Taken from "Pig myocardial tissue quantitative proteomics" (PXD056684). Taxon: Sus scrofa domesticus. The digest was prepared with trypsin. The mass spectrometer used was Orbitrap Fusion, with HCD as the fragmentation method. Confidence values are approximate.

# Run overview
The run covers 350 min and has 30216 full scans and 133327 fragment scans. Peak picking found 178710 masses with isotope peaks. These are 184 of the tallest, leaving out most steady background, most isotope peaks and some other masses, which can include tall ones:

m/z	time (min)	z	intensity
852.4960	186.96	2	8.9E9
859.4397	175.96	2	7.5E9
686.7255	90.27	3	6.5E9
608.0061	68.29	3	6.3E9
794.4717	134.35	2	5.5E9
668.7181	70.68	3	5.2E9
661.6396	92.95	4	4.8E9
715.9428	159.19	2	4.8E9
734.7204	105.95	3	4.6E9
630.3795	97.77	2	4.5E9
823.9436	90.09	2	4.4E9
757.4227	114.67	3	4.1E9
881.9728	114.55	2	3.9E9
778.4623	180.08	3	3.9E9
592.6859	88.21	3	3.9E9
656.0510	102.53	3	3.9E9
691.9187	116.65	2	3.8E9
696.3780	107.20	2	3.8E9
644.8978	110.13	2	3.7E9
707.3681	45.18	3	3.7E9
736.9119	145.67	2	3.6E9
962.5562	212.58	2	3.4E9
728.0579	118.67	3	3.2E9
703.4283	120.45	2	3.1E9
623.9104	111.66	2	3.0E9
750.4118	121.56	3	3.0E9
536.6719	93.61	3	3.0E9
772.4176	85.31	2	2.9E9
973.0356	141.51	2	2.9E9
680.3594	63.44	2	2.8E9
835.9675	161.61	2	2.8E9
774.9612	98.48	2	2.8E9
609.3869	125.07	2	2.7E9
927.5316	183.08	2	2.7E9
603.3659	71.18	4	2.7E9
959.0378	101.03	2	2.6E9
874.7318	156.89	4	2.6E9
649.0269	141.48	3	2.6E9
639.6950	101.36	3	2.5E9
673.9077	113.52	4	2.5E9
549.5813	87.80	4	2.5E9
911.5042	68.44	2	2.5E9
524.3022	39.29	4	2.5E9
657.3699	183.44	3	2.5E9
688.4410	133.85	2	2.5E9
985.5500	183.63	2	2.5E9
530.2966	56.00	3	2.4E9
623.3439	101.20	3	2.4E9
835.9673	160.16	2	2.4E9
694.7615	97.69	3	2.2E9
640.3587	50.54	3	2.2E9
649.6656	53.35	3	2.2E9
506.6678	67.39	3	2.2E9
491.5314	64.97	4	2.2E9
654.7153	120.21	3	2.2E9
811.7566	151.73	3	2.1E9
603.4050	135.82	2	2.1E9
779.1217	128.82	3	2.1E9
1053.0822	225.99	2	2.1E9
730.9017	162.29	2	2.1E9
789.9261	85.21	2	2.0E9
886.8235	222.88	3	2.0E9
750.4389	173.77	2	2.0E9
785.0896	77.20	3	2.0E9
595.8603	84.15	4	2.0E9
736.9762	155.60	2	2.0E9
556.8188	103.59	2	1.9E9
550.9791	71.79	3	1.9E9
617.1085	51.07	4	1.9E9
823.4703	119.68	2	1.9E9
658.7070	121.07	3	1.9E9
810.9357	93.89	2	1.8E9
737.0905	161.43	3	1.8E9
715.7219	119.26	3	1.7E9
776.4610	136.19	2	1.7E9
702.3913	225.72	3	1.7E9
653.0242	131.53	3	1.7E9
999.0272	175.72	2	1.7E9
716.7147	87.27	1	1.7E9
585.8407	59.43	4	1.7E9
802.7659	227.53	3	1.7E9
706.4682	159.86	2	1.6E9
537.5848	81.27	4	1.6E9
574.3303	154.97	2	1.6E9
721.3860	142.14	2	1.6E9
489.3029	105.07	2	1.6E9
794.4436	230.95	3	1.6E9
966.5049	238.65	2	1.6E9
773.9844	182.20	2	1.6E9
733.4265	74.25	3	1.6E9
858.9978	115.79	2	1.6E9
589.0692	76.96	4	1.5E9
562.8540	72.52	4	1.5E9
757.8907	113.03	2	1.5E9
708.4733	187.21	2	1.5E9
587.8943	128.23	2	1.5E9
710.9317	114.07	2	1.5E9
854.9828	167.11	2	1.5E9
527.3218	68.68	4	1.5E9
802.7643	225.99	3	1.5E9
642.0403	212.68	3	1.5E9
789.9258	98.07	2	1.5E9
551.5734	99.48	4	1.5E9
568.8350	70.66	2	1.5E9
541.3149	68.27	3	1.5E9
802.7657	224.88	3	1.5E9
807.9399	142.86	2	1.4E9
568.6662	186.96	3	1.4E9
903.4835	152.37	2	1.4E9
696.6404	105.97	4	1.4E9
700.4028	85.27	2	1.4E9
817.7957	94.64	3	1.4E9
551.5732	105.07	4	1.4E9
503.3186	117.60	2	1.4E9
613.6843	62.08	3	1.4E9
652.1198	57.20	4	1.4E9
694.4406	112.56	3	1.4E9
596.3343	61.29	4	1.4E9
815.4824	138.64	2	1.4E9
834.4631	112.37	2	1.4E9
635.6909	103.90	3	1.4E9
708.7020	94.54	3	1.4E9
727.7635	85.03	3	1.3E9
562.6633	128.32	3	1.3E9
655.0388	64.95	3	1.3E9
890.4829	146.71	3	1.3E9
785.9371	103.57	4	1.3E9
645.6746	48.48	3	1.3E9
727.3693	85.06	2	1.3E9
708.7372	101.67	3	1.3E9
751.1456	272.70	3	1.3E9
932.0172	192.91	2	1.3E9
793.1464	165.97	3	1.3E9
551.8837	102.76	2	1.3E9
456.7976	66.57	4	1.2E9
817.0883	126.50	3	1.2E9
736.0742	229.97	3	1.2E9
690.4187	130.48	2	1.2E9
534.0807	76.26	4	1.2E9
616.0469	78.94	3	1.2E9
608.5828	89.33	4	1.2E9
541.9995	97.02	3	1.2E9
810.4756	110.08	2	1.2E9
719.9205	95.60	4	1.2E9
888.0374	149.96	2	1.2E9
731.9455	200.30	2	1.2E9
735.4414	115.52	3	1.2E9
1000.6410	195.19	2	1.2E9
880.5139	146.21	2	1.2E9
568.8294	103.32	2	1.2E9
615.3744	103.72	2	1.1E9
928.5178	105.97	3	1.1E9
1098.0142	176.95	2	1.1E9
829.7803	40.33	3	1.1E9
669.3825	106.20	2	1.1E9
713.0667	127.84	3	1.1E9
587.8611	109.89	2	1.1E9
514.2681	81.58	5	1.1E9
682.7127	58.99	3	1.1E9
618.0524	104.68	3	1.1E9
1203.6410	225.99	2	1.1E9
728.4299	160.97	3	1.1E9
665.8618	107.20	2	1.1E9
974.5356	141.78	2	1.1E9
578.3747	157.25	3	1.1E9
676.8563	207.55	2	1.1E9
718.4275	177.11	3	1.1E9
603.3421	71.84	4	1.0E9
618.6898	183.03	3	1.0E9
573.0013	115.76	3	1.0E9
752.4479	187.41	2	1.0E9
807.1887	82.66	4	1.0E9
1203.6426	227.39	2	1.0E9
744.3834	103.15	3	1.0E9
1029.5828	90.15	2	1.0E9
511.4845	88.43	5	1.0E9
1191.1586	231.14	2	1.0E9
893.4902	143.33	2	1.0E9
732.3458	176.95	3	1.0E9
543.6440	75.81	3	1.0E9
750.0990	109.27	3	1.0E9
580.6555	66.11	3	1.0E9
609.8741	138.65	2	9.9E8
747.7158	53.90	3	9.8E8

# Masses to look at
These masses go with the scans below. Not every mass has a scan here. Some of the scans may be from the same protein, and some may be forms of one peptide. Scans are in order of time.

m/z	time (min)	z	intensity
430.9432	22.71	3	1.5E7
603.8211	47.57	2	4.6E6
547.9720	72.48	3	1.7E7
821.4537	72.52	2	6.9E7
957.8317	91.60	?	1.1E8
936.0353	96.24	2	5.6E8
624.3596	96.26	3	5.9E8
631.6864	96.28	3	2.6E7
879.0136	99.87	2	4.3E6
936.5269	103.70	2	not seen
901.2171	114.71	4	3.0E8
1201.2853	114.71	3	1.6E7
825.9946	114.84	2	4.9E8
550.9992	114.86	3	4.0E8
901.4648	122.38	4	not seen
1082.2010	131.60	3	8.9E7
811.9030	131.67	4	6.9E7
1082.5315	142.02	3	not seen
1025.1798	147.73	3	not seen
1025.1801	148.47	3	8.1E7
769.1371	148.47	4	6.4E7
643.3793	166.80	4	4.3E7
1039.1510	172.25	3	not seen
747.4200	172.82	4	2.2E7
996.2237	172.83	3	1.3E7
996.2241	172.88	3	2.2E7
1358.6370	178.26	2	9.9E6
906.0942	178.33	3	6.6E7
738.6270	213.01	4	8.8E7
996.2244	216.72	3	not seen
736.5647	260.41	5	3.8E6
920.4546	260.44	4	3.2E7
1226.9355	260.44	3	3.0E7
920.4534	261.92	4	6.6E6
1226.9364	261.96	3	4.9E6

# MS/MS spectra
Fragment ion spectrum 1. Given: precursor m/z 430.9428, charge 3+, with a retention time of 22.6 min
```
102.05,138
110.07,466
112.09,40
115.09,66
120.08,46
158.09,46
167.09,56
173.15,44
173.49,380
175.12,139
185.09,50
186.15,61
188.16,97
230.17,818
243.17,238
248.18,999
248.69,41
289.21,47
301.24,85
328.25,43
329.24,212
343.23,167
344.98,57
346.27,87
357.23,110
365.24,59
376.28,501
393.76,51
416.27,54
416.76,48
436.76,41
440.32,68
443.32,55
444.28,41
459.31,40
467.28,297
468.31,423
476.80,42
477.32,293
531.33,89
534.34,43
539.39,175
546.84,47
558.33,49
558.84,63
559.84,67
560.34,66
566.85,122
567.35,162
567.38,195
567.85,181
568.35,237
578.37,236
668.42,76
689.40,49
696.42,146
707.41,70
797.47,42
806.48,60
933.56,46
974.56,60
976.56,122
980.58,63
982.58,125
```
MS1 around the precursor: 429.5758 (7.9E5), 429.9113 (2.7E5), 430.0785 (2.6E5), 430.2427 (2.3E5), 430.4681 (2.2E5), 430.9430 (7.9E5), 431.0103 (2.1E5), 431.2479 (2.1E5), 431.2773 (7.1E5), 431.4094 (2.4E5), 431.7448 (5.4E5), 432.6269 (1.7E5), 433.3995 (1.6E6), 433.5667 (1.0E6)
Ions assigned: imm(E) (102.05); imm(R-NH3) (112.09); cleaved tag (230.17); b(2)(2+) (243.17); a(1) (301.24); b(1) (329.24); b(4)(2+) (357.23); y(1) (376.28); y(2)-H2O (459.31); b(2)-NH3 (468.31); y(2) (477.32); b(3)-NH3 (567.38); y(3) (578.37); y(4)-H2O (689.40); b(4)-NH3 (696.42); y(4) (707.41); b(5)-NH3 (797.47); y(5) (806.48)
Top hit: (+229.16)-VRVETTK(+229.16)
Confidence: 99%
Protein: Myosin-binding protein C, cardiac-type (A0A8D0S2S8)

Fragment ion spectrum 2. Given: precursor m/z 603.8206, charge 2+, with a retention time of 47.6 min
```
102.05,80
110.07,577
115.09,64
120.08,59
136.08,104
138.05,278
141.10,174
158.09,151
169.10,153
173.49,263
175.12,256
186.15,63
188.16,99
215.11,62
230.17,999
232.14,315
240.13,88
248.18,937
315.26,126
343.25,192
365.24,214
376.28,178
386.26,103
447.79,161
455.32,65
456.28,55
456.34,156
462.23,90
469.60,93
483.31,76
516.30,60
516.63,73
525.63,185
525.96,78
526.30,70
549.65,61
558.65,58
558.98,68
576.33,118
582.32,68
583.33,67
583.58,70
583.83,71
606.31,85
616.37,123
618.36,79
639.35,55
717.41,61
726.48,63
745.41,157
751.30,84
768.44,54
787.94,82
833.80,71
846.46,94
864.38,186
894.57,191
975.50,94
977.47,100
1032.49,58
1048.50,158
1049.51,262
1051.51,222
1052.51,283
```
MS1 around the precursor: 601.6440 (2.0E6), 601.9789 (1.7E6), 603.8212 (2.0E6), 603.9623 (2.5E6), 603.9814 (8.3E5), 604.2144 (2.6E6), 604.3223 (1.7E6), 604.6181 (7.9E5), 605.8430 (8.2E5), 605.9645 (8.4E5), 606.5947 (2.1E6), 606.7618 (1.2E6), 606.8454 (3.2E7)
Ions assigned: imm(E) (102.05); y(1)-NH3 (158.09); y(1) (175.12); y(2)-NH3 (215.11); cleaved tag (230.17); y(2) (232.14); a(1) (315.26); b(1) (343.25); b(2) (456.34); y(4) (462.23); b(3) (616.37); a(4) (717.41); b(4) (745.41); y(6) (751.30); b(5) (846.46); y(7) (864.38); b(6) (975.50)
Top hit: (+229.16)-LLC(+57.02)ETEGR
Confidence: 99%
Protein: Myosin-binding protein C, cardiac-type (A0A8D0S2S8)

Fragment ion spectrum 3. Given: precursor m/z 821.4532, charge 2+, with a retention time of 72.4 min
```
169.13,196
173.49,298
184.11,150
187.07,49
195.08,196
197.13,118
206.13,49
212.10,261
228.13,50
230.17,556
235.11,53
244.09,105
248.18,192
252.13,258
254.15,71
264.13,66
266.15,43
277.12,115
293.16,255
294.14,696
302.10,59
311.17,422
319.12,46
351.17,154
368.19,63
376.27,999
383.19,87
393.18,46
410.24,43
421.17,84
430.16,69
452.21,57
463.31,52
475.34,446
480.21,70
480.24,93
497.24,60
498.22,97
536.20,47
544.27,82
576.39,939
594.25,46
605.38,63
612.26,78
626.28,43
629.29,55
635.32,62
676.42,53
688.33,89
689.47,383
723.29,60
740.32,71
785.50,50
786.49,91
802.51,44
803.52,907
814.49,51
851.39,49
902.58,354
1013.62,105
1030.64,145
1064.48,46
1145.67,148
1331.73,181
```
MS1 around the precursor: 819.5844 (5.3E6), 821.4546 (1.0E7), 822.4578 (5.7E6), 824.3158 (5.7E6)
Ions assigned: internal PV-CO (169.13); a(2) (184.11); internal GE (187.07); b(2)-NH3 (195.08); internal PV (197.13); b(2) (212.10); internal QV (228.13); cleaved tag (230.17); internal DQ (244.09); internal PVG (254.15); b(3)-H2O (293.16); b(3)-NH3 (294.14); internal GED (302.10); b(3) (311.17); b(4)-NH3 (351.17); b(4) (368.19); y(1) (376.27); internal PVGE (383.19); internal GEDQ (430.16); y(2) (475.34); b(5)-NH3 (480.21); b(5) (497.24); internal PVGED (498.22); y(3) (576.39); b(6)-H2O (594.25); b(6) (612.26); internal PVGEDQ (626.28); y(4) (689.47); b(7)-NH3 (723.29); b(7) (740.32); y(5)-H2O (785.50); y(5)-NH3 (786.49); y(5) (803.52); y(6) (902.58); y(7)-NH3 (1013.62); y(7) (1030.64); y(8) (1145.67); y(10) (1331.73)
Top hit: NPVGEDQVNLTVK(+229.16)
Confidence: 99%
Protein: Myosin-binding protein C, cardiac-type (A0A8D0S2S8)

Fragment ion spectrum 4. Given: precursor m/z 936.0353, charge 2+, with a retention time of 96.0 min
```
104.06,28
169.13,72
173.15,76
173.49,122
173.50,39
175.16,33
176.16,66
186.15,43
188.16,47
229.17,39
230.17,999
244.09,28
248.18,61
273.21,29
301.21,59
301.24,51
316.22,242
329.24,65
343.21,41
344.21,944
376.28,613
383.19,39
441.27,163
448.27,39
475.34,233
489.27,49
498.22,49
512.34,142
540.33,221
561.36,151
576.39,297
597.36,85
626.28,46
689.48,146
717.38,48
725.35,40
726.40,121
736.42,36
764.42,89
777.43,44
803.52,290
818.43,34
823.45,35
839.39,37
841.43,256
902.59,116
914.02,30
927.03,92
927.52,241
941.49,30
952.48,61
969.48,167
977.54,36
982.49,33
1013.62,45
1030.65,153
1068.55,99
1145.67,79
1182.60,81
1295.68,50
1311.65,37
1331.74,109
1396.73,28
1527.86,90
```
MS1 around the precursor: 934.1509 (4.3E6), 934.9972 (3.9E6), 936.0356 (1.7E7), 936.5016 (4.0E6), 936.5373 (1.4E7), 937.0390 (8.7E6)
Relative to scan 3, the neutral mass is about 229.16 Da heavier. Recurring here: scan 3's y(2), y(3), y(4), y(5), y(6), y(7), y(8) and y(10). Shifted by that mass: scan 3's b(2) to 441.27, b(3) to 540.33, b(4) to 597.36, b(5) to 726.40, b(6) to 841.43.
Ions assigned: cleaved tag (230.17); internal DQ (244.09); a(1) (316.22); b(1) (344.21); y(1) (376.28); internal PVGE (383.19); b(2) (441.27); y(2) (475.34); internal PVGED (498.22); a(3) (512.34); b(3) (540.33); y(3) (576.39); b(4) (597.36); internal PVGEDQ (626.28); y(4) (689.48); b(5) (726.40); y(5) (803.52); b(6) (841.43); y(6) (902.59); precursor-H2O(2+) (927.03); precursor-NH3(2+) (927.52); a(7) (941.49); b(7) (969.48); y(7)-NH3 (1013.62); y(7) (1030.65); b(8) (1068.55); y(8) (1145.67); b(9) (1182.60); b(10) (1295.68); y(10) (1331.74); b(11) (1396.73); y(12) (1527.86)
Top hit: (+229.16)-NPVGEDQVNLTVK(+229.16)
Confidence: 99%
Protein: Myosin-binding protein C, cardiac-type (A0A8D0S2S8)
Probable second peptide in the scan: (+229.16)-AFSTQMSITDGQK(+229.16) (2+, m/z 936.50): b(2) (448.27); y(3) (561.36); y(5) (777.43); y(7) (977.54); b(7) (982.49); b(10) (1311.65)

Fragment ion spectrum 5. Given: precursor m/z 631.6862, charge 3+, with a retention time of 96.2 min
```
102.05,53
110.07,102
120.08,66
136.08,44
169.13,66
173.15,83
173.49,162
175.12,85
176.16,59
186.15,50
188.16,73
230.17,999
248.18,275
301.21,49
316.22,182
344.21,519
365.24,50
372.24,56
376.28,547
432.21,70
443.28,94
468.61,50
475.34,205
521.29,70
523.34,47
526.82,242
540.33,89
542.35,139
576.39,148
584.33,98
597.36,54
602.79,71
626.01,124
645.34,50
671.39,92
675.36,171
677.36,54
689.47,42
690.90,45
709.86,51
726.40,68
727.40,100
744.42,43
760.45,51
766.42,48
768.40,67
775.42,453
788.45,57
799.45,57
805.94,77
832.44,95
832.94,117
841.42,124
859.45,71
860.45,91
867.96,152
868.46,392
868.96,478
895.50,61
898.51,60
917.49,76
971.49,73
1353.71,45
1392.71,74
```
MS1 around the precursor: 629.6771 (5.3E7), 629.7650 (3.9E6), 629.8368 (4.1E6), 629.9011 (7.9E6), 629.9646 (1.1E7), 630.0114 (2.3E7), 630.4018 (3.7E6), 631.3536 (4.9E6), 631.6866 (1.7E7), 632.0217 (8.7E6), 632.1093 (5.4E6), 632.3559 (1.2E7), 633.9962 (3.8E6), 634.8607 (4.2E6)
Ions assigned: none
Top hit: not identified

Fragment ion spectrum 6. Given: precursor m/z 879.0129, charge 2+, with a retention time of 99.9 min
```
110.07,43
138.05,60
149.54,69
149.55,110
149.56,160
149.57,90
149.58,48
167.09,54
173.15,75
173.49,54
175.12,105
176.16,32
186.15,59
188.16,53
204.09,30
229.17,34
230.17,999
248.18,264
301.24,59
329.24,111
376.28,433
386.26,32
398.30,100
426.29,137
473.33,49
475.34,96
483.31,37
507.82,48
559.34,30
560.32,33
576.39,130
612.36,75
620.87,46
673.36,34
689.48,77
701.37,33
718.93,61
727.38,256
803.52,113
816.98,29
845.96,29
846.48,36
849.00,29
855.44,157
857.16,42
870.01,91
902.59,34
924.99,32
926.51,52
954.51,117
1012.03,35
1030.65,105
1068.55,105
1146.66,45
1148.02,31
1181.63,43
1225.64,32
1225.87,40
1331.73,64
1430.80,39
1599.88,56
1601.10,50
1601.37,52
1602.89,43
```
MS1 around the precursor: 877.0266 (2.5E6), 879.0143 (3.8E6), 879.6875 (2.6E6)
Compared with scan 4, this peptide measures about 114.04 Da lighter. The peaks in common include scan 4's y(1), y(2), y(3), y(4), y(5), y(6), y(7) and y(10). Shifted by that mass: scan 4's b(3) to 426.29 (b(2) here), b(4) to 483.31 (b(3) here), b(5) to 612.36 (b(4) here), b(6) to 727.38 (b(5) here), b(7) to 855.44 (b(6) here).
Ions assigned: cleaved tag (230.17); y(1) (376.28); a(2) (398.30); b(2) (426.29); y(2) (475.34); b(3) (483.31); y(3) (576.39); b(4) (612.36); y(4) (689.48); b(5) (727.38); y(5) (803.52); b(6) (855.44); precursor-H2O(2+) (870.01); y(6) (902.59); a(7) (926.51); b(7) (954.51); y(7) (1030.65); b(8) (1068.55); b(9) (1181.63); y(10) (1331.73); y(11) (1430.80)
Top hit: (+229.16)-PVGEDQVNLTVK(+229.16)
Confidence: 99%
Protein: Myosin-binding protein C, cardiac-type (A0A8D0S2S8)

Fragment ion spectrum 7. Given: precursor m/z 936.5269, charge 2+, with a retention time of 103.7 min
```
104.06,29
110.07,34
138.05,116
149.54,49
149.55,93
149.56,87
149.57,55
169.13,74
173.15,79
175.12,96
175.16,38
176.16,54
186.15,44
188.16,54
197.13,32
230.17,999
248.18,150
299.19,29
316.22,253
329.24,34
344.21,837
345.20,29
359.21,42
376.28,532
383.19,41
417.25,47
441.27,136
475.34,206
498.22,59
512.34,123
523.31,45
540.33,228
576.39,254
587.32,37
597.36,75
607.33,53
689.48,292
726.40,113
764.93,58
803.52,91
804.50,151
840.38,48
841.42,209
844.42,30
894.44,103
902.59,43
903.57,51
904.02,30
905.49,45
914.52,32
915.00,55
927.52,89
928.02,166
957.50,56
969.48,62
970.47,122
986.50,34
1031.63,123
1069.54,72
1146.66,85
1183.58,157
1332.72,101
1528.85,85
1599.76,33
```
Relative to scan 4, the neutral mass is about 0.98 Da heavier. The peaks in common include that scan's b(5), b(6), y(1), y(2), y(3), y(4), y(5) and y(6). Moved by the same mass: scan 4's b(7) to 970.47, b(8) to 1069.54, b(9) to 1183.58, y(7) to 1031.63, y(8) to 1146.66.
Ions assigned: internal PV-CO (169.13); internal PV (197.13); cleaved tag (230.17); a(1) (316.22); b(1) (344.21); y(1) (376.28); internal PVGE (383.19); b(2) (441.27); y(2) (475.34); internal PVGED (498.22); a(3) (512.34); b(3)-NH3 (523.31); b(3) (540.33); y(3) (576.39); b(4) (597.36); y(4) (689.48); b(5) (726.40); y(5) (803.52); b(6) (841.42); y(6) (902.59); precursor-H2O(2+) (927.52); precursor-NH3(2+) (928.02); b(7) (970.47); y(7) (1031.63); b(8) (1069.54); y(8) (1146.66); b(9) (1183.58); y(10) (1332.72); y(12) (1528.85)
Top hit: (+229.16)-NPVGEDQ(+0.98)VNLTVK(+229.16)
Confidence: 70%
Competing matches: (+229.16)-NPVGEDQVN(+0.98)LTVK(+229.16) (confidence 25%)
The fragments leave the site open.
Protein: Myosin-binding protein C, cardiac-type (A0A8D0S2S8)

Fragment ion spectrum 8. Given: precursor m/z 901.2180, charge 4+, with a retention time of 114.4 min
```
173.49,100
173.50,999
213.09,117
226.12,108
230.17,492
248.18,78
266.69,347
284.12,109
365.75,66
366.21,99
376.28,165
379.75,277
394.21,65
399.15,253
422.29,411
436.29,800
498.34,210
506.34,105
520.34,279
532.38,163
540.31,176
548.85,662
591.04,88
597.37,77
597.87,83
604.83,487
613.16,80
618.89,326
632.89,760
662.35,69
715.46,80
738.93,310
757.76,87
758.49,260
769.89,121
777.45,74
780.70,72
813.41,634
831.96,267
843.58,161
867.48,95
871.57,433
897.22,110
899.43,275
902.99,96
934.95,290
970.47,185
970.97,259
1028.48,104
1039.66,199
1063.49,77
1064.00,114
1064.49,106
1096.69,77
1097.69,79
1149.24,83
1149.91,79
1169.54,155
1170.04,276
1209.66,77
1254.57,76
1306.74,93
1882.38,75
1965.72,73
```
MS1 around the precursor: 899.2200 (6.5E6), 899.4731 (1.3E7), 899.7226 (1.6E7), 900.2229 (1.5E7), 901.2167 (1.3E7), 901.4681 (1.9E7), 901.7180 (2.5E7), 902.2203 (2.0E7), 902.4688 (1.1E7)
Ions assigned: internal PD (213.09); internal PAG (226.12); cleaved tag (230.17); y(2)(2+) (266.69); internal APD (284.12); y(1) (376.28); b(3)(2+) (379.75); internal PAGPA (394.21); internal PDAD (399.15); b(4)(2+) (436.29); b(6)(2+) (520.34); y(2) (532.38); y(6)(2+) (540.31); b(7)(2+) (548.85); b(8)(2+) (597.37); b(8)(2+) isotope (597.87); y(7)(2+) (604.83); b(9)(2+) (632.89); y(8)(2+) (662.35); b(11)(2+) (738.93); b(3) (758.49); y(11)(2+) (769.89); y(4)-NH3 (777.45); y(12)(2+) (813.41); b(13)(2+) (831.96); a(4) (843.58); b(14)(2+) (867.48); b(4) (871.57); y(14)(2+) (899.43); b(15)(2+) (902.99); y(15)(2+) (934.95); y(16)(2+) (970.47); y(16)(2+) isotope (970.97); b(6) (1039.66); y(18)(2+) (1063.49); y(18)(2+) isotope (1064.00); b(7) (1096.69); b(7) isotope (1097.69); y(20)(2+) (1169.54); y(20)(2+) isotope (1170.04)
Top hit: (+229.16)-GNK(+229.16)IPAGPAPDADAAGDSGASDEWVFDRK(+229.16)
Confidence: 99%
Protein: Myosin-binding protein C, cardiac-type (A0A8D0S2S8)

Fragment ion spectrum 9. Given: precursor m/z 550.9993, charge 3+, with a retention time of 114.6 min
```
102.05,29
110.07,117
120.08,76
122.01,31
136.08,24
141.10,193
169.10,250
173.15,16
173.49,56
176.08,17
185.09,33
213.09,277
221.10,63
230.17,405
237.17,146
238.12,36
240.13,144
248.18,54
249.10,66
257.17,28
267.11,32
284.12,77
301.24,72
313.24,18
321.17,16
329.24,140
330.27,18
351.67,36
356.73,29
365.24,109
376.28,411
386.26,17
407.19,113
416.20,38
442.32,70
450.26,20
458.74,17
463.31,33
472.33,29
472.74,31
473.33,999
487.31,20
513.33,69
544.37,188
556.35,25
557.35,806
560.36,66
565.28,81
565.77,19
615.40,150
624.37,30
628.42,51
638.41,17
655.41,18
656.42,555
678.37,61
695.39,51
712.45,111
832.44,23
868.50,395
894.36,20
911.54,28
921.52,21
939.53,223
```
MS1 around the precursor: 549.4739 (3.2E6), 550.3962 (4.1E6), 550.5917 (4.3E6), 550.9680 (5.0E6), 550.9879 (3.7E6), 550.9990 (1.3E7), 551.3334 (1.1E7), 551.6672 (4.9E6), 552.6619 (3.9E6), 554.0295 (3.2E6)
Ions assigned: internal AP-CO (141.10); internal AP (169.10); internal PD-CO (185.09); internal PD (213.09); cleaved tag (230.17); y(2)(2+) (237.17); internal APA (240.13); internal PDA (284.12); a(1) (301.24); b(1) (329.24); y(5)(2+) (356.73); y(1) (376.28); b(2) (442.32); y(2) (473.33); y(3) (544.37); b(3) (557.35); y(4) (615.40); a(4) (628.42); b(4)-H2O (638.41); b(4) (656.42); y(5) (712.45); b(6) (868.50); a(7) (911.54); b(7)-H2O (921.52); b(7) (939.53)
Top hit: (+229.16)-VIDVPDAPAAPK(+229.16)
Confidence: 99%
Protein: Myosin-binding protein C, cardiac-type (A0A8D0S2S8)

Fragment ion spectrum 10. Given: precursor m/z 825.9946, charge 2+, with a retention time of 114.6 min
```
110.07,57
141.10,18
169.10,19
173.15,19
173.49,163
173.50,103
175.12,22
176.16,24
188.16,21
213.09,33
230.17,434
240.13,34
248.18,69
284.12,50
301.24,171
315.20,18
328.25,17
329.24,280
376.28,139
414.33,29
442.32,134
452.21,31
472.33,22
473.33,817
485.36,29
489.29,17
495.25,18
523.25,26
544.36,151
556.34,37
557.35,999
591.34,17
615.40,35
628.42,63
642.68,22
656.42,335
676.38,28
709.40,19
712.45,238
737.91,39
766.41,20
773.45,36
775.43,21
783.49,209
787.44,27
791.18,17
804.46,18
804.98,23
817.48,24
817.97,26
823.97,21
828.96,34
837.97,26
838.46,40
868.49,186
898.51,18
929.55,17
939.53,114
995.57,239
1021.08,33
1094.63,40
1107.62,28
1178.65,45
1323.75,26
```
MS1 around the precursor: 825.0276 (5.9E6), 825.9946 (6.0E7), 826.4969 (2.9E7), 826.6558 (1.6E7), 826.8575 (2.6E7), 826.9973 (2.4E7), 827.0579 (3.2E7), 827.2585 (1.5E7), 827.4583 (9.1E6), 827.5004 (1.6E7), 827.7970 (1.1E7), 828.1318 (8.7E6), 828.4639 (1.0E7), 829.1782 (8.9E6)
Same neutral mass as scan 9, at another charge and at about the same time. Shared peaks include scan 9's b(4), b(6), b(7), y(1), y(2), y(3), y(4) and y(5).
Ions assigned: internal AP-CO (141.10); internal AP (169.10); internal PD (213.09); cleaved tag (230.17); internal APA (240.13); internal PDA (284.12); a(1) (301.24); b(1) (329.24); y(1) (376.28); a(2) (414.33); b(2) (442.32); internal PDAPA (452.21); y(2) (473.33); y(8)-H2O(2+) (489.29); internal PDAPAA (523.25); y(3) (544.36); b(3) (557.35); y(4) (615.40); a(4) (628.42); b(4) (656.42); y(5) (712.45); y(6) (783.49); precursor-NH3(2+) (817.48); b(6) (868.49); y(7) (898.51); b(7) (939.53); y(8) (995.57); y(9) (1094.63); b(9) (1107.62); b(10) (1178.65)
Top hit: (+229.16)-VIDVPDAPAAPK(+229.16)
Confidence: 99%
Protein: Myosin-binding protein C, cardiac-type (A0A8D0S2S8)

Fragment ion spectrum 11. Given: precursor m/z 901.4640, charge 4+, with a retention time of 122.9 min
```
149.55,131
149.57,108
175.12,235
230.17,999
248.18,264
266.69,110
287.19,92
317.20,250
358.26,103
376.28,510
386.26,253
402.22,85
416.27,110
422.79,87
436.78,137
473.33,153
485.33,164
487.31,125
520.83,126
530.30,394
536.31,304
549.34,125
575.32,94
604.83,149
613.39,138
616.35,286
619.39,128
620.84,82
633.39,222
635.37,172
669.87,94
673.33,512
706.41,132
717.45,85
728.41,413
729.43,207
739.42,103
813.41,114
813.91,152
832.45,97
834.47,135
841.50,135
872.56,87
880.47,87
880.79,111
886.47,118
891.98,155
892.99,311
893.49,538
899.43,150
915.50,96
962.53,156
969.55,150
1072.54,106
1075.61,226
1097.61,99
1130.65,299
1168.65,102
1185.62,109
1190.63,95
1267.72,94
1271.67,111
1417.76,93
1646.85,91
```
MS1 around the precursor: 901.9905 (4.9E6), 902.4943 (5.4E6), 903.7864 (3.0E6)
Relative to scan 8, the neutral mass is about 0.98 Da heavier. Shared peaks include scan 8's y(1), y(2)(2+), y(7)(2+), y(12)(2+) and y(14)(2+). Moved by the same mass, divided by the ion's charge: that scan's b(4) to 872.56, b(4)(2+) to 436.78, b(6)(2+) to 520.83, b(7)(2+) to 549.34, b(9)(2+) to 633.39.
Ions assigned: cleaved tag (230.17); y(2)(2+) (266.69); b(1) (287.19); y(1)-H2O (358.26); y(1) (376.28); b(2) (402.22); b(4)(2+) (436.78); b(6)(2+) (520.83); b(7)(2+) (549.34); y(7)(2+) (604.83); b(9)(2+) (633.39); b(11)(2+) (739.42); y(12)(2+) (813.41); y(12)(2+) isotope (813.91); b(13)(2+) (832.45); b(4) (872.56); y(14)(2+) (899.43)
Top hit: (+229.16)-GN(+0.98)K(+229.16)IPAGPAPDADAAGDSGASDEWVFDRK(+229.16)
Confidence: 90%
Protein: Myosin-binding protein C, cardiac-type (A0A8D0S2S8)

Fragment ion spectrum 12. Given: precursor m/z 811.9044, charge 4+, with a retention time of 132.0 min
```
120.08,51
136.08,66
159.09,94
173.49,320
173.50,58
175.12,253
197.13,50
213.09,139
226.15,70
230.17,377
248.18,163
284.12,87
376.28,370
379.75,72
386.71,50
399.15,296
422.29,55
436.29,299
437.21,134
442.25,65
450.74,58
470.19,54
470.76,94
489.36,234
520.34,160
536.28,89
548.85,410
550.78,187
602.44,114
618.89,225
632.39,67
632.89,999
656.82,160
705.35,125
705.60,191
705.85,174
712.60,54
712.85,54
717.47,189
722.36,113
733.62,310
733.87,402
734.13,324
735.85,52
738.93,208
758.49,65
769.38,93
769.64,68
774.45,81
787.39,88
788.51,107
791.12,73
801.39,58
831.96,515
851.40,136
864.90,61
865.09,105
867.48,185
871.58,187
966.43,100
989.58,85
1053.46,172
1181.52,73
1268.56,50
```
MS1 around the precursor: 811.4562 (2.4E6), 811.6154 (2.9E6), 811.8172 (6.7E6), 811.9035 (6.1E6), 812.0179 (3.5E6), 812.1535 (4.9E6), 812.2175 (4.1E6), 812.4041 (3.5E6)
Compared with scan 8, this peptide measures about 357.25 Da lighter. Recurring here: that scan's b(4), b(4)(2+), b(6)(2+), b(7)(2+), b(9)(2+), b(11)(2+), b(13)(2+) and b(14)(2+). Moved by the same mass: scan 8's y(2) to 175.12 (y(1) here).
Ions assigned: imm(F) (120.08); imm(W) (159.09); y(1) (175.12); internal PD (213.09); cleaved tag (230.17); internal APD (284.12); b(3)(2+) (379.75); internal PDAD (399.15); b(4)(2+) (436.29); y(3) (437.21); internal PDADA (470.19); b(6)(2+) (520.34); y(4) (536.28); b(7)(2+) (548.85); b(9)(2+) (632.89); y(5) (722.36); b(11)(2+) (738.93); b(3) (758.49); b(12)(2+) (774.45); b(13)(2+) (831.96); y(6) (851.40); b(14)(2+) (867.48); b(4) (871.58); y(7) (966.43); y(8) (1053.46); y(10) (1181.52); y(11) (1268.56)
Top hit: (+229.16)-GNK(+229.16)IPAGPAPDADAAGDSGASDEWVFDR
Confidence: 99%
Protein: Myosin-binding protein C, cardiac-type (A0A8D0S2S8)

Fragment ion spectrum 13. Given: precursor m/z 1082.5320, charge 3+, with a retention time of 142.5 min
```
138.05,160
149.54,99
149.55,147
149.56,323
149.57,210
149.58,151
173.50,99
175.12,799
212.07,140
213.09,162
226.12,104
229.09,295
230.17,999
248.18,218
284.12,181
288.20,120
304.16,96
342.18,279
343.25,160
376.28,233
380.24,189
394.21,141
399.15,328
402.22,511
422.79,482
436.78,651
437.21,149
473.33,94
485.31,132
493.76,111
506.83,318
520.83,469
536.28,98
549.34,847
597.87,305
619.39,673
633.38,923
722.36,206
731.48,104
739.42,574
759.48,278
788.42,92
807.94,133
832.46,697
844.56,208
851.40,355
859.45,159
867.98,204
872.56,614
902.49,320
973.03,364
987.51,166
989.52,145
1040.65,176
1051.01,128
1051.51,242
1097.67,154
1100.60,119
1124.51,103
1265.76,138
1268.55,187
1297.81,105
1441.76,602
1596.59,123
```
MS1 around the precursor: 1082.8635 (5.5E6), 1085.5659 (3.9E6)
Relative to scan 12, the neutral mass is about 0.99 Da heavier. The peaks in common include scan 12's y(1), y(3), y(4), y(5), y(6) and y(11). Moved by the same mass, divided by the ion's charge: scan 12's b(3) to 759.48, b(3)(2+) to 380.24, b(4) to 872.56, b(4)(2+) to 436.78, b(6)(2+) to 520.83.
Ions assigned: y(1) (175.12); internal PD (213.09); internal PAG (226.12); cleaved tag (230.17); internal APD (284.12); b(3)(2+) (380.24); internal PAGPA (394.21); internal PDAD (399.15); b(2) (402.22); b(4)(2+) (436.78); y(3) (437.21); b(5)(2+) (485.31); b(6)(2+) (520.83); y(4) (536.28); b(7)(2+) (549.34); b(8)(2+) (597.87); b(9)(2+) (633.38); y(5) (722.36); a(3) (731.48); b(11)(2+) (739.42); b(3) (759.48); b(13)(2+) (832.46); a(4) (844.56); y(6) (851.40); b(14)(2+) (867.98); b(4) (872.56); b(17)(2+) (989.52); b(6) (1040.65); b(7) (1097.67); y(9) (1124.51); b(9) (1265.76); y(11) (1268.55)
Top hit: (+229.16)-GN(+0.98)K(+229.16)IPAGPAPDADAAGDSGASDEWVFDR
Confidence: 98%
Protein: Myosin-binding protein C, cardiac-type (A0A8D0S2S8)

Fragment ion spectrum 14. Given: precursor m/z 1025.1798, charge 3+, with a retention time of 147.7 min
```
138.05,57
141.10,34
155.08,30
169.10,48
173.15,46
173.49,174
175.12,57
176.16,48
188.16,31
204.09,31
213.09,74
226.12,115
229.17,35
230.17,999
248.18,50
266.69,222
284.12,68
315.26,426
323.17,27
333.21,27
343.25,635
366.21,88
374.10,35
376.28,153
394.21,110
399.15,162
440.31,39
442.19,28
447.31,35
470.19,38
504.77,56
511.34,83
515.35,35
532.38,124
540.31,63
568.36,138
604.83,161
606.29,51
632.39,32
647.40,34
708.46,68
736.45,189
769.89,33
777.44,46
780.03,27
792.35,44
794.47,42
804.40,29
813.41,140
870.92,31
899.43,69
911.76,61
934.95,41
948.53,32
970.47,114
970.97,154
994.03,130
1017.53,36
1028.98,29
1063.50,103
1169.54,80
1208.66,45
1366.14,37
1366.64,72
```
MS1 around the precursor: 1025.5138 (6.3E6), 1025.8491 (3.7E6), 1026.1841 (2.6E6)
Relative to scan 8, the neutral mass is about 528.33 Da lighter. The peaks in common include that scan's y(7)(2+), y(11)(2+), y(12)(2+), y(14)(2+), y(15)(2+), y(16)(2+), y(18)(2+) and y(20)(2+). Moved by the same mass: scan 8's b(4) to 343.25 (b(1) here), b(6) to 511.34 (b(3) here), b(7) to 568.36 (b(4) here).
Ions assigned: internal PA-CO (141.10); internal GP (155.08); internal PA (169.10); internal PD (213.09); internal PAG (226.12); cleaved tag (230.17); y(2)(2+) (266.69); internal APD (284.12); a(1) (315.26); internal PAGP (323.17); b(1) (343.25); y(1) (376.28); internal PAGPA (394.21); internal PDAD (399.15); b(2) (440.31); internal PDADA (470.19); b(3) (511.34); y(2)-NH3 (515.35); y(2) (532.38); y(6)(2+) (540.31); b(4) (568.36); y(7)(2+) (604.83); y(3) (647.40); a(6) (708.46); b(6) (736.45); y(11)(2+) (769.89); y(4)-NH3 (777.44); y(4) (794.47); y(12)-H2O(2+) (804.40); y(12)(2+) (813.41); y(13)(2+) (870.92); y(14)(2+) (899.43); y(15)(2+) (934.95); b(8) (948.53); y(16)(2+) (970.47); y(16)(2+) isotope (970.97); y(18)(2+) (1063.50); y(20)(2+) (1169.54); y(7) (1208.66); y(25)(2+) (1366.14); y(25)(2+) isotope (1366.64)
Top hit: (+229.16)-IPAGPAPDADAAGDSGASDEWVFDRK(+229.16)
Confidence: 99%
Protein: Myosin-binding protein C, cardiac-type (A0A8D0S2S8)

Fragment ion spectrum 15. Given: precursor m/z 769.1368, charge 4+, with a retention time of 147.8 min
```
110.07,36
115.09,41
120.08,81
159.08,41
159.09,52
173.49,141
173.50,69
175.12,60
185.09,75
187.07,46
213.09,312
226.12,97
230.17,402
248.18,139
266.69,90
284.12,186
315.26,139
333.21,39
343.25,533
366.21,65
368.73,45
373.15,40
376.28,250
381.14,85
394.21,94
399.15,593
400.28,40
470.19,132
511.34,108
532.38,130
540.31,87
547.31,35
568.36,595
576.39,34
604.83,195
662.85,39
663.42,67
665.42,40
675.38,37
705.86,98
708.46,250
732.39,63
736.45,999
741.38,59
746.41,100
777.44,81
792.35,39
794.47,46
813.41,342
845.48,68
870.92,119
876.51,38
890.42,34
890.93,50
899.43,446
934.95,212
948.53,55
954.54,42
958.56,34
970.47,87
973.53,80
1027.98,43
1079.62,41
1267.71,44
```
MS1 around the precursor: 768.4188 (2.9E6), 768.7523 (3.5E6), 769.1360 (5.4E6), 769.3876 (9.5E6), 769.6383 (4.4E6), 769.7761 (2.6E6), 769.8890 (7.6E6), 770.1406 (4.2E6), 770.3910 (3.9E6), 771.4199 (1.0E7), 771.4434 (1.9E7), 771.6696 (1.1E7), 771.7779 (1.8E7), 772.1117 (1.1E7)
The same neutral mass as scan 14, at another charge and at about the same time. Shared peaks include scan 14's y(4), y(6)(2+), y(7)(2+), y(12)(2+), y(13)(2+), y(14)(2+), y(15)(2+) and y(16)(2+).
Ions assigned: imm(F) (120.08); internal AS (159.08); imm(W) (159.09); internal PD-CO (185.09); internal DA (187.07); internal PD (213.09); internal PAG (226.12); cleaved tag (230.17); y(2)(2+) (266.69); internal APD (284.12); a(1) (315.26); b(1) (343.25); y(1) (376.28); internal PAGPA (394.21); internal PDAD (399.15); internal PDADA (470.19); b(3) (511.34); y(2) (532.38); y(6)(2+) (540.31); b(4) (568.36); y(7)(2+) (604.83); b(5) (665.42); y(9)(2+) (705.86); a(6) (708.46); b(6) (736.45); y(10)(2+) (741.38); y(4)-NH3 (777.44); y(4) (794.47); y(12)(2+) (813.41); y(13)(2+) (870.92); y(5)-NH3 (876.51); y(14)-H2O(2+) (890.42); y(14)-NH3(2+) (890.93); y(14)(2+) (899.43); y(15)(2+) (934.95); b(8) (948.53); y(16)(2+) (970.47); y(17)(2+) (1027.98); y(6) (1079.62)
Top hit: (+229.16)-IPAGPAPDADAAGDSGASDEWVFDRK(+229.16)
Confidence: 99%
Protein: Myosin-binding protein C, cardiac-type (A0A8D0S2S8)

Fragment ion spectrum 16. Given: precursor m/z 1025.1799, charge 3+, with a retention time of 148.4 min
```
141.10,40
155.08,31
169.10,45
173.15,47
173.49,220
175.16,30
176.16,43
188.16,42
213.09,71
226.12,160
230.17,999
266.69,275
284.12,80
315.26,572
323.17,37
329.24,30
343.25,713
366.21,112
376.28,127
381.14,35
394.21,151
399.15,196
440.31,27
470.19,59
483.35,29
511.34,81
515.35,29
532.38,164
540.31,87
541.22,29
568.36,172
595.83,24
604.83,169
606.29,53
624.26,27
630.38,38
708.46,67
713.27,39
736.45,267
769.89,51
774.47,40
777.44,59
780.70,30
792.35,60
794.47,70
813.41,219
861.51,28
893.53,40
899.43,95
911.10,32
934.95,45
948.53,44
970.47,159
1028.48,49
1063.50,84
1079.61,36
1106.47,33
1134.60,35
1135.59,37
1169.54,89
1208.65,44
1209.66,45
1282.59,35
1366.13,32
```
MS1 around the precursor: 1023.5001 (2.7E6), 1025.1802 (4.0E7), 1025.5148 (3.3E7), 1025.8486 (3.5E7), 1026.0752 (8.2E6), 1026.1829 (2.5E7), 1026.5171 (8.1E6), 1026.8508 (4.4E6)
The same neutral mass as scan 15, in a different charge state. Recurring here: scan 15's y(4), y(6), y(6)(2+), y(7)(2+), y(12)(2+), y(14)(2+), y(15)(2+) and y(16)(2+).
Ions assigned: internal PA-CO (141.10); internal GP (155.08); internal PA (169.10); internal PD (213.09); internal PAG (226.12); cleaved tag (230.17); y(2)(2+) (266.69); internal APD (284.12); a(1) (315.26); internal PAGP (323.17); b(1) (343.25); y(1) (376.28); internal PAGPA (394.21); internal PDAD (399.15); b(2) (440.31); internal PDADA (470.19); a(3) (483.35); b(3) (511.34); y(2)-NH3 (515.35); y(2) (532.38); y(6)(2+) (540.31); internal PDADAA (541.22); b(4) (568.36); y(7)-H2O(2+) (595.83); y(7)(2+) (604.83); y(3)-NH3 (630.38); a(6) (708.46); b(6) (736.45); y(11)(2+) (769.89); y(4)-NH3 (777.44); y(4) (794.47); y(12)(2+) (813.41); y(5) (893.53); y(14)(2+) (899.43); y(25)(3+) (911.10); y(15)(2+) (934.95); b(8) (948.53); y(16)(2+) (970.47); y(18)(2+) (1063.50); y(6) (1079.61); b(10) (1134.60); b(10) isotope (1135.59); y(20)(2+) (1169.54); y(7) (1208.65); y(7) isotope (1209.66); y(25)(2+) (1366.13)
Top hit: (+229.16)-IPAGPAPDADAAGDSGASDEWVFDRK(+229.16)
Confidence: 99%
Protein: Myosin-binding protein C, cardiac-type (A0A8D0S2S8)

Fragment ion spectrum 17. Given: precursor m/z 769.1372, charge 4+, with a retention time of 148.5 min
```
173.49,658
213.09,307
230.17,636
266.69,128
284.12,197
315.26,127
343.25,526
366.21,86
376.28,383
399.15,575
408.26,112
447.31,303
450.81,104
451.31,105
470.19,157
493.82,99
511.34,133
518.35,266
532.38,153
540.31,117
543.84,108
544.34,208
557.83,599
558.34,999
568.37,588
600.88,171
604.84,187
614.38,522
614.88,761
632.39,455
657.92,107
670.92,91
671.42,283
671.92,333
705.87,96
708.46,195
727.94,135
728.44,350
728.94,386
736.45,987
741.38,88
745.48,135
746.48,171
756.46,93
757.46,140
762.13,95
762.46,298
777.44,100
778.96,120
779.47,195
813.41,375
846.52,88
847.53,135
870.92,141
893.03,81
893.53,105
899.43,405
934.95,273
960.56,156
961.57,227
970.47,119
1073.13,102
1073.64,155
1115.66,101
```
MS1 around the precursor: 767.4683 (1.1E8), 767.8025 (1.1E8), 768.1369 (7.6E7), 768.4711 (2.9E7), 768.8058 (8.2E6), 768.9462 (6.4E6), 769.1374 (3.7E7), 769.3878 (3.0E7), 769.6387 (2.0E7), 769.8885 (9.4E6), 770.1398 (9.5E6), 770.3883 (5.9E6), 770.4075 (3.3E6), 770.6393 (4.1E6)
Same precursor as scan 15. Shared peaks include that scan's y(7)(2+), y(9)(2+), y(10)(2+), y(12)(2+), y(13)(2+), y(14)(2+), y(15)(2+) and y(16)(2+).
Ions assigned: cleaved tag (230.17); y(2)(2+) (266.69); internal APD (284.12); a(1) (315.26); b(1) (343.25); y(1) (376.28); internal PDAD (399.15); internal PDADA (470.19); b(3) (511.34); y(2) (532.38); y(6)(2+) (540.31); b(4) (568.37); y(7)(2+) (604.84); y(9)(2+) (705.87); a(6) (708.46); b(6) (736.45); y(10)(2+) (741.38); y(4)-NH3 (777.44); y(12)(2+) (813.41); y(13)(2+) (870.92); y(5) (893.53); y(14)(2+) (899.43); y(15)(2+) (934.95); y(16)(2+) (970.47)
Top hit: (+229.16)-IPAGPAPDADAAGDSGASDEWVFDRK(+229.16)
Confidence: 99%
Protein: Myosin-binding protein C, cardiac-type (A0A8D0S2S8)

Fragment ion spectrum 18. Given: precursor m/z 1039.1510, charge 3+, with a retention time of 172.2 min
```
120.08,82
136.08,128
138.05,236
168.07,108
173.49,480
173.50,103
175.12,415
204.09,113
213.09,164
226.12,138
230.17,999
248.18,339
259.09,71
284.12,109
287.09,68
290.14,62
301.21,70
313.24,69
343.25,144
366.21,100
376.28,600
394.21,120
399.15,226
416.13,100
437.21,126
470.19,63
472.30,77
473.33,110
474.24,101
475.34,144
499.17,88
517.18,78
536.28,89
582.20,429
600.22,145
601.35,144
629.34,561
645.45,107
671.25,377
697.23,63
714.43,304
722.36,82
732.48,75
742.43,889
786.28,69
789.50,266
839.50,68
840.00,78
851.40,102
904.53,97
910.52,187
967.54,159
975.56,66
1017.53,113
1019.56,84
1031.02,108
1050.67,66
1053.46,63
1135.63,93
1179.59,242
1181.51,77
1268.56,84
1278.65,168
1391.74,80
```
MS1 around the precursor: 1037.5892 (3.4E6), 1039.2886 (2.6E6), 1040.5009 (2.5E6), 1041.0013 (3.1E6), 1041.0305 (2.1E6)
Relative to scan 12, this peptide measures about 129.16 Da lighter. Shared peaks include that scan's y(1), y(3), y(4), y(5), y(6), y(8), y(10) and y(11). Shifted by that mass: scan 12's b(3) to 629.34, b(4) to 742.43.
Ions assigned: imm(F) (120.08); y(1) (175.12); internal PAG (226.12); cleaved tag (230.17); internal APD (284.12); y(2) (290.14); internal PAGPA (394.21); internal PDAD (399.15); y(3) (437.21); internal PDADA (470.19); y(4) (536.28); a(3) (601.35); b(3) (629.34); a(4) (714.43); y(5) (722.36); b(4) (742.43); y(6) (851.40); b(6) (910.52); b(7) (967.54); y(8) (1053.46); b(9) (1135.63); y(10) (1181.51); y(11) (1268.56)
Top hit: (+229.16)-GNK(+100.02)IPAGPAPDADAAGDSGASDEWVFDR
Confidence: 90%
Protein: Myosin-binding protein C, cardiac-type (A0A8D0S2S8)

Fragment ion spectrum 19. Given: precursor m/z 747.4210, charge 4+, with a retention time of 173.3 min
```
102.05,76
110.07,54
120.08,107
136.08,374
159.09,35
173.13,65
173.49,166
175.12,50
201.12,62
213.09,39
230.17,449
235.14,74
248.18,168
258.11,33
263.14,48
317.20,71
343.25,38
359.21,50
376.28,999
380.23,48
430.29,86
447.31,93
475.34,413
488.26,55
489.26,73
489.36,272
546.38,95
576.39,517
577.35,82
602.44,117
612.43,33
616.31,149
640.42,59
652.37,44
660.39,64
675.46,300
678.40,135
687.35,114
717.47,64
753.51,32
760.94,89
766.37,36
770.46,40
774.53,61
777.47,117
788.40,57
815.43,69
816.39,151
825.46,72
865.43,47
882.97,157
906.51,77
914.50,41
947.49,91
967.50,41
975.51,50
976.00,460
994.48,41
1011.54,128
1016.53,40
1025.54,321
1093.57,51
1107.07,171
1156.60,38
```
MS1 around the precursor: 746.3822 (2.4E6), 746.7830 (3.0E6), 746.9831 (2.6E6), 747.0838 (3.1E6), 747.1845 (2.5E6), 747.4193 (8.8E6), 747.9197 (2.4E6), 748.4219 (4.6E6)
Ions assigned: imm(E) (102.05); imm(F) (120.08); imm(Y) (136.08); internal TV-CO (173.13); internal TV (201.12); cleaved tag (230.17); internal VY-CO (235.14); internal EGA (258.11); internal VY (263.14); b(1) (317.20); y(1) (376.28); b(2) (430.29); y(2) (475.34); y(3) (576.39); b(3) (577.35); b(4)-H2O (660.39); y(4) (675.46); b(4) (678.40); b(10)(2+) (760.94); y(5) (774.53); b(5) (777.47); b(11)(2+) (825.46); b(12)(2+) (882.97); b(6) (906.51); b(13)(2+) (947.49); b(14)-NH3(2+) (967.50); b(14)(2+) (976.00); b(15)-H2O(2+) (1016.53); b(15)(2+) (1025.54); b(16)(2+) (1107.07); b(17)(2+) (1156.60)
Top hit: (+229.16)-SIFTVEGAEK(+229.16)EDEGVYVVTVK(+229.16)
Confidence: 99%
Protein: Myosin-binding protein C, cardiac-type (A0A8D0S2S8)

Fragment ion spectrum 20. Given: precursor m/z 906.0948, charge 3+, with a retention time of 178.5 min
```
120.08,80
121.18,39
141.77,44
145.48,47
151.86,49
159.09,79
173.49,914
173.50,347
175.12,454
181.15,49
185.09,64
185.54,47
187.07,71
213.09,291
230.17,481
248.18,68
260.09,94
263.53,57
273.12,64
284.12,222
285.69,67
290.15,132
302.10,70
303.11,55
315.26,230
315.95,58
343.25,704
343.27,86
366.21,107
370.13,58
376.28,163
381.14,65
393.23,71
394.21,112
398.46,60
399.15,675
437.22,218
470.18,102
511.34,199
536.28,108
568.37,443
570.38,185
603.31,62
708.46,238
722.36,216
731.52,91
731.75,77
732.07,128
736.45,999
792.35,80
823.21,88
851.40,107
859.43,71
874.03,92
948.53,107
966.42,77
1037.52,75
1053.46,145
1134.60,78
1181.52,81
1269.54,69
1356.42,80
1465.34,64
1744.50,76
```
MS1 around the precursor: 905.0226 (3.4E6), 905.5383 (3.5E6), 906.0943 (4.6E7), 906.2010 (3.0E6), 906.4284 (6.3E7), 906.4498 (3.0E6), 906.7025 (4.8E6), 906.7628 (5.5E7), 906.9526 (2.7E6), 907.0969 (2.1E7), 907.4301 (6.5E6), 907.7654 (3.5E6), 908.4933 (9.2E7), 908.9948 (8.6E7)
Relative to scan 14, the neutral mass is about 357.25 Da lighter. The peaks in common include that scan's b(1), b(3), b(4), b(6) and b(8). Moved by the same mass: that scan's y(2) to 175.12 (y(1) here), y(3) to 290.15 (y(2) here), y(4) to 437.22 (y(3) here), y(7) to 851.40 (y(6) here).
Ions assigned: imm(F) (120.08); imm(W) (159.09); y(1) (175.12); internal PD-CO (185.09); internal DA (187.07); internal PD (213.09); cleaved tag (230.17); internal GDS (260.09); y(2)-NH3 (273.12); internal APD (284.12); y(2) (290.15); internal DAD (302.10); a(1) (315.26); b(1) (343.25); internal PAGPA (394.21); internal PDAD (399.15); y(3) (437.22); internal PDADA (470.18); b(3) (511.34); y(4) (536.28); b(4) (568.37); a(6) (708.46); y(5) (722.36); b(6) (736.45); y(6) (851.40); b(8) (948.53); y(7) (966.42); y(8) (1053.46); b(10) (1134.60); y(10) (1181.52)
Top hit: (+229.16)-IPAGPAPDADAAGDSGASDEWVFDR
Confidence: 99%
Protein: Myosin-binding protein C, cardiac-type (A0A8D0S2S8)

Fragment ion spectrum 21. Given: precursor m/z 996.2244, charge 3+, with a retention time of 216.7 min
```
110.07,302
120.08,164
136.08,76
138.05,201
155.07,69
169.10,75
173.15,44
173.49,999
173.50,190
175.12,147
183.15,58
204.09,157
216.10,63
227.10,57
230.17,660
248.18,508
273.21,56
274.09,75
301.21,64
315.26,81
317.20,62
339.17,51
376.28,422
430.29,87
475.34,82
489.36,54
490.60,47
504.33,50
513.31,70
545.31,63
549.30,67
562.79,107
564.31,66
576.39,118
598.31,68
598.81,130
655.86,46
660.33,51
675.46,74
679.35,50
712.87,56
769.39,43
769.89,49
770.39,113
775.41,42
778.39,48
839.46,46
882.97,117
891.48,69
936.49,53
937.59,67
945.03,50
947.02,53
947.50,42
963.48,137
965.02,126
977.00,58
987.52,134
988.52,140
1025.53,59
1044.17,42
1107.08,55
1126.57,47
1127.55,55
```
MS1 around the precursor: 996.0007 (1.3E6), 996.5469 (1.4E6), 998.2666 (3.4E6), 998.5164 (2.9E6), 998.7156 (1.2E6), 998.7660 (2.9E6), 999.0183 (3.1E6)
Same neutral mass as scan 19, in a different charge state, but 43 min later. Shared peaks include that scan's b(12)(2+), b(13)(2+), b(15)(2+), b(16)(2+), y(1), y(2), y(3) and y(4).
Ions assigned: imm(F) (120.08); imm(Y) (136.08); cleaved tag (230.17); b(1) (317.20); y(1) (376.28); b(2) (430.29); y(2) (475.34); y(3) (576.39); y(4) (675.46); b(12)(2+) (882.97); y(6) (937.59); b(13)(2+) (947.50); b(15)(2+) (1025.53); b(16)(2+) (1107.08)
Top hit: (+229.16)-SIFTVEGAEK(+229.16)EDEGVYVVTVK(+229.16)
Confidence: 99%
Protein: Myosin-binding protein C, cardiac-type (A0A8D0S2S8)

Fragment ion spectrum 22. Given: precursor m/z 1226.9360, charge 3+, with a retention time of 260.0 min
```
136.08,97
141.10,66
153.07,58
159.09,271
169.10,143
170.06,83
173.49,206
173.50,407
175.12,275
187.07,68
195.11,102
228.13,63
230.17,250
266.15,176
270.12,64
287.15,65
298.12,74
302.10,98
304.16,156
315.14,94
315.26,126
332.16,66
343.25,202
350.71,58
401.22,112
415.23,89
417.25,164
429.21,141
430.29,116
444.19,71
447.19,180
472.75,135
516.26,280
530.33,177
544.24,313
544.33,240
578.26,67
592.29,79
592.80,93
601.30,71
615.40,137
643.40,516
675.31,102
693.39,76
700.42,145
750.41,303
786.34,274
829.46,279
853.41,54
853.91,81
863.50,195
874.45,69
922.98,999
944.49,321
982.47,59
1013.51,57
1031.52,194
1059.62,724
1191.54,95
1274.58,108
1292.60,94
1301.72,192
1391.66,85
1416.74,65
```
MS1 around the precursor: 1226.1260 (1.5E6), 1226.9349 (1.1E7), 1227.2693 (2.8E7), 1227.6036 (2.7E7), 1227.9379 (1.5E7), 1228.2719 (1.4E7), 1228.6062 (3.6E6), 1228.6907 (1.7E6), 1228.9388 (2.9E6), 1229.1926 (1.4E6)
Ions assigned: imm(Y) (136.08); internal PA-CO (141.10); imm(W) (159.09); internal PA (169.10); y(1) (175.12); internal GE (187.07); internal PP (195.11); internal VQ (228.13); cleaved tag (230.17); internal PPA (266.15); internal QW-CO (287.15); internal GED (302.10); y(2) (304.16); internal QW (315.14); a(1) (315.26); internal PAY (332.16); b(1) (343.25); y(3) (417.25); internal PPAY (429.21); b(2) (430.29); internal QWE (444.19); internal PAYD (447.19); y(4) (530.33); internal PPAYD (544.24); b(3) (544.33); a(4) (615.40); b(4) (643.40); y(5) (693.39); b(5) (700.42); y(6) (750.41); b(6) (829.46); y(7) (863.50); y(16)(2+) (874.45); y(17)(2+) (922.98); b(7) (944.49); b(8)-H2O (1013.51); b(8) (1031.52); y(9) (1059.62); b(9) (1191.54); b(10)-H2O (1274.58); b(10) (1292.60); y(12) (1301.72); b(11) (1391.66); y(13) (1416.74)
Top hit: (+229.16)-ISNVGEDSC(+57.02)TVQWEPPAYDGGQPVLGYILER
Confidence: 99%
Protein: Myosin-binding protein C, cardiac-type (A0A8D0S2S8)

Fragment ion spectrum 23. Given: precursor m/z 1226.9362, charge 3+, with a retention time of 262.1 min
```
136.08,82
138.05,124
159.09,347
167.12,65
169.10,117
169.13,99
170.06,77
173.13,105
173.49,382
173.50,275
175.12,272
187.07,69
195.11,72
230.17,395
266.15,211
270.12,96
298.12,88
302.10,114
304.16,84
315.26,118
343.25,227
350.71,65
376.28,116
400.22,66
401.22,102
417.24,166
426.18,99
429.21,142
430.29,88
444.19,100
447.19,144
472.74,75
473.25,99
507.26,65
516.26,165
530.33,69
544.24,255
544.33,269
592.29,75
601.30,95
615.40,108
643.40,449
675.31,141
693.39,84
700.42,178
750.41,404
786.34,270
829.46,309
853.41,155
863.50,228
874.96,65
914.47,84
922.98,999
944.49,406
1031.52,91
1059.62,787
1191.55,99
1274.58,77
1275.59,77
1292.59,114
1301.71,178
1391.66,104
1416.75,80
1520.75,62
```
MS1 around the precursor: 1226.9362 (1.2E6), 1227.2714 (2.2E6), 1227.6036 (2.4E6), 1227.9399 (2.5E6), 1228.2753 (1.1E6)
Same precursor as scan 22, but 2 min later. Recurring here: scan 22's y(4), y(5), y(6), y(7), y(9), y(12), y(13) and y(17)(2+).
Ions assigned: imm(Y) (136.08); imm(W) (159.09); internal PP-CO (167.12); internal PA (169.10); y(1) (175.12); internal GE (187.07); internal PP (195.11); cleaved tag (230.17); internal PPA (266.15); internal GED (302.10); y(2) (304.16); a(1) (315.26); b(1) (343.25); y(3)-NH3 (400.22); y(3) (417.24); internal QWE-H2O (426.18); internal PPAY (429.21); b(2) (430.29); internal QWE (444.19); internal PAYD (447.19); y(4) (530.33); internal PPAYD (544.24); b(3) (544.33); a(4) (615.40); b(4) (643.40); y(5) (693.39); b(5) (700.42); y(6) (750.41); b(6) (829.46); y(7) (863.50); y(17)-NH3(2+) (914.47); y(17)(2+) (922.98); b(7) (944.49); b(8) (1031.52); y(9) (1059.62); b(9) (1191.55); b(10)-H2O (1274.58); b(10)-H2O isotope (1275.59); b(10) (1292.59); y(12) (1301.71); b(11) (1391.66); y(13) (1416.75)
Top hit: (+229.16)-ISNVGEDSC(+57.02)TVQWEPPAYDGGQPVLGYILER
Confidence: 99%
Protein: Myosin-binding protein C, cardiac-type (A0A8D0S2S8)

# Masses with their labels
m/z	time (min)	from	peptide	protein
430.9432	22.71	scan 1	(+229.16)-VRVETTK(+229.16)	Myosin-binding protein C, cardiac-type (A0A8D0S2S8)
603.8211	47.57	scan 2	(+229.16)-LLC(+57.02)ETEGR	Myosin-binding protein C, cardiac-type (A0A8D0S2S8)
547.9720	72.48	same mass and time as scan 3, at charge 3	NPVGEDQVNLTVK(+229.16)	Myosin-binding protein C, cardiac-type (A0A8D0S2S8)
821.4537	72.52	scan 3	NPVGEDQVNLTVK(+229.16)	Myosin-binding protein C, cardiac-type (A0A8D0S2S8)
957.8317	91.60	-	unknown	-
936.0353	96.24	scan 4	(+229.16)-NPVGEDQVNLTVK(+229.16)	Myosin-binding protein C, cardiac-type (A0A8D0S2S8)
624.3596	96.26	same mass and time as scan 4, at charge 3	(+229.16)-NPVGEDQVNLTVK(+229.16)	Myosin-binding protein C, cardiac-type (A0A8D0S2S8)
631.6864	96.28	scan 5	unknown	-
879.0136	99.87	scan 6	(+229.16)-PVGEDQVNLTVK(+229.16)	Myosin-binding protein C, cardiac-type (A0A8D0S2S8)
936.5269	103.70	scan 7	(+229.16)-NPVGEDQ(+0.98)VNLTVK(+229.16) (site uncertain)	Myosin-binding protein C, cardiac-type (A0A8D0S2S8)
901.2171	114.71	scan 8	(+229.16)-GNK(+229.16)IPAGPAPDADAAGDSGASDEWVFDRK(+229.16)	Myosin-binding protein C, cardiac-type (A0A8D0S2S8)
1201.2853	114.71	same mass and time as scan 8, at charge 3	(+229.16)-GNK(+229.16)IPAGPAPDADAAGDSGASDEWVFDRK(+229.16)	Myosin-binding protein C, cardiac-type (A0A8D0S2S8)
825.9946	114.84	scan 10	(+229.16)-VIDVPDAPAAPK(+229.16)	Myosin-binding protein C, cardiac-type (A0A8D0S2S8)
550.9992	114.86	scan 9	(+229.16)-VIDVPDAPAAPK(+229.16)	Myosin-binding protein C, cardiac-type (A0A8D0S2S8)
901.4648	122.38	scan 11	(+229.16)-GN(+0.98)K(+229.16)IPAGPAPDADAAGDSGASDEWVFDRK(+229.16)	Myosin-binding protein C, cardiac-type (A0A8D0S2S8)
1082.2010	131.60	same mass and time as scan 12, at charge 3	(+229.16)-GNK(+229.16)IPAGPAPDADAAGDSGASDEWVFDR	Myosin-binding protein C, cardiac-type (A0A8D0S2S8)
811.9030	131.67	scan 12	(+229.16)-GNK(+229.16)IPAGPAPDADAAGDSGASDEWVFDR	Myosin-binding protein C, cardiac-type (A0A8D0S2S8)
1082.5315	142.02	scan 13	(+229.16)-GN(+0.98)K(+229.16)IPAGPAPDADAAGDSGASDEWVFDR	Myosin-binding protein C, cardiac-type (A0A8D0S2S8)
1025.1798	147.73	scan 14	(+229.16)-IPAGPAPDADAAGDSGASDEWVFDRK(+229.16)	Myosin-binding protein C, cardiac-type (A0A8D0S2S8)
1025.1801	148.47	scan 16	(+229.16)-IPAGPAPDADAAGDSGASDEWVFDRK(+229.16)	Myosin-binding protein C, cardiac-type (A0A8D0S2S8)
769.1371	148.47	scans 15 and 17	(+229.16)-IPAGPAPDADAAGDSGASDEWVFDRK(+229.16)	Myosin-binding protein C, cardiac-type (A0A8D0S2S8)
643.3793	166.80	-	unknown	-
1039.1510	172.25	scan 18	(+229.16)-GNK(+100.02)IPAGPAPDADAAGDSGASDEWVFDR	Myosin-binding protein C, cardiac-type (A0A8D0S2S8)
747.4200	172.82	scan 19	(+229.16)-SIFTVEGAEK(+229.16)EDEGVYVVTVK(+229.16)	Myosin-binding protein C, cardiac-type (A0A8D0S2S8)
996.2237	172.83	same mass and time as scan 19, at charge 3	(+229.16)-SIFTVEGAEK(+229.16)EDEGVYVVTVK(+229.16)	Myosin-binding protein C, cardiac-type (A0A8D0S2S8)
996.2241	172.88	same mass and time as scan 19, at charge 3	(+229.16)-SIFTVEGAEK(+229.16)EDEGVYVVTVK(+229.16)	Myosin-binding protein C, cardiac-type (A0A8D0S2S8)
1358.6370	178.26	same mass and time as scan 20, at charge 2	(+229.16)-IPAGPAPDADAAGDSGASDEWVFDR	Myosin-binding protein C, cardiac-type (A0A8D0S2S8)
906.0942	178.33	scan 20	(+229.16)-IPAGPAPDADAAGDSGASDEWVFDR	Myosin-binding protein C, cardiac-type (A0A8D0S2S8)
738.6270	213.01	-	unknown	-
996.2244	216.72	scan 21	(+229.16)-SIFTVEGAEK(+229.16)EDEGVYVVTVK(+229.16)	Myosin-binding protein C, cardiac-type (A0A8D0S2S8)
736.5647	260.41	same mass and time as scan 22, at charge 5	(+229.16)-ISNVGEDSC(+57.02)TVQWEPPAYDGGQPVLGYILER	Myosin-binding protein C, cardiac-type (A0A8D0S2S8)
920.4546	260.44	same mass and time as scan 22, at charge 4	(+229.16)-ISNVGEDSC(+57.02)TVQWEPPAYDGGQPVLGYILER	Myosin-binding protein C, cardiac-type (A0A8D0S2S8)
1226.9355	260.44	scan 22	(+229.16)-ISNVGEDSC(+57.02)TVQWEPPAYDGGQPVLGYILER	Myosin-binding protein C, cardiac-type (A0A8D0S2S8)
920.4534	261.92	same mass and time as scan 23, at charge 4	(+229.16)-ISNVGEDSC(+57.02)TVQWEPPAYDGGQPVLGYILER	Myosin-binding protein C, cardiac-type (A0A8D0S2S8)
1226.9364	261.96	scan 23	(+229.16)-ISNVGEDSC(+57.02)TVQWEPPAYDGGQPVLGYILER	Myosin-binding protein C, cardiac-type (A0A8D0S2S8)

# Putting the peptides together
- Scans 1, 2, 3, 4, 6, 7, 8, 9, 10, 11, 12, 13, 14, 15, 16, 17, 18, 19, 20, 21, 22 and 23: 11 peptides of Myosin-binding protein C, cardiac-type (A0A8D0S2S8). These scans cover residues 688-731 and 734-810 of its 1274 residues.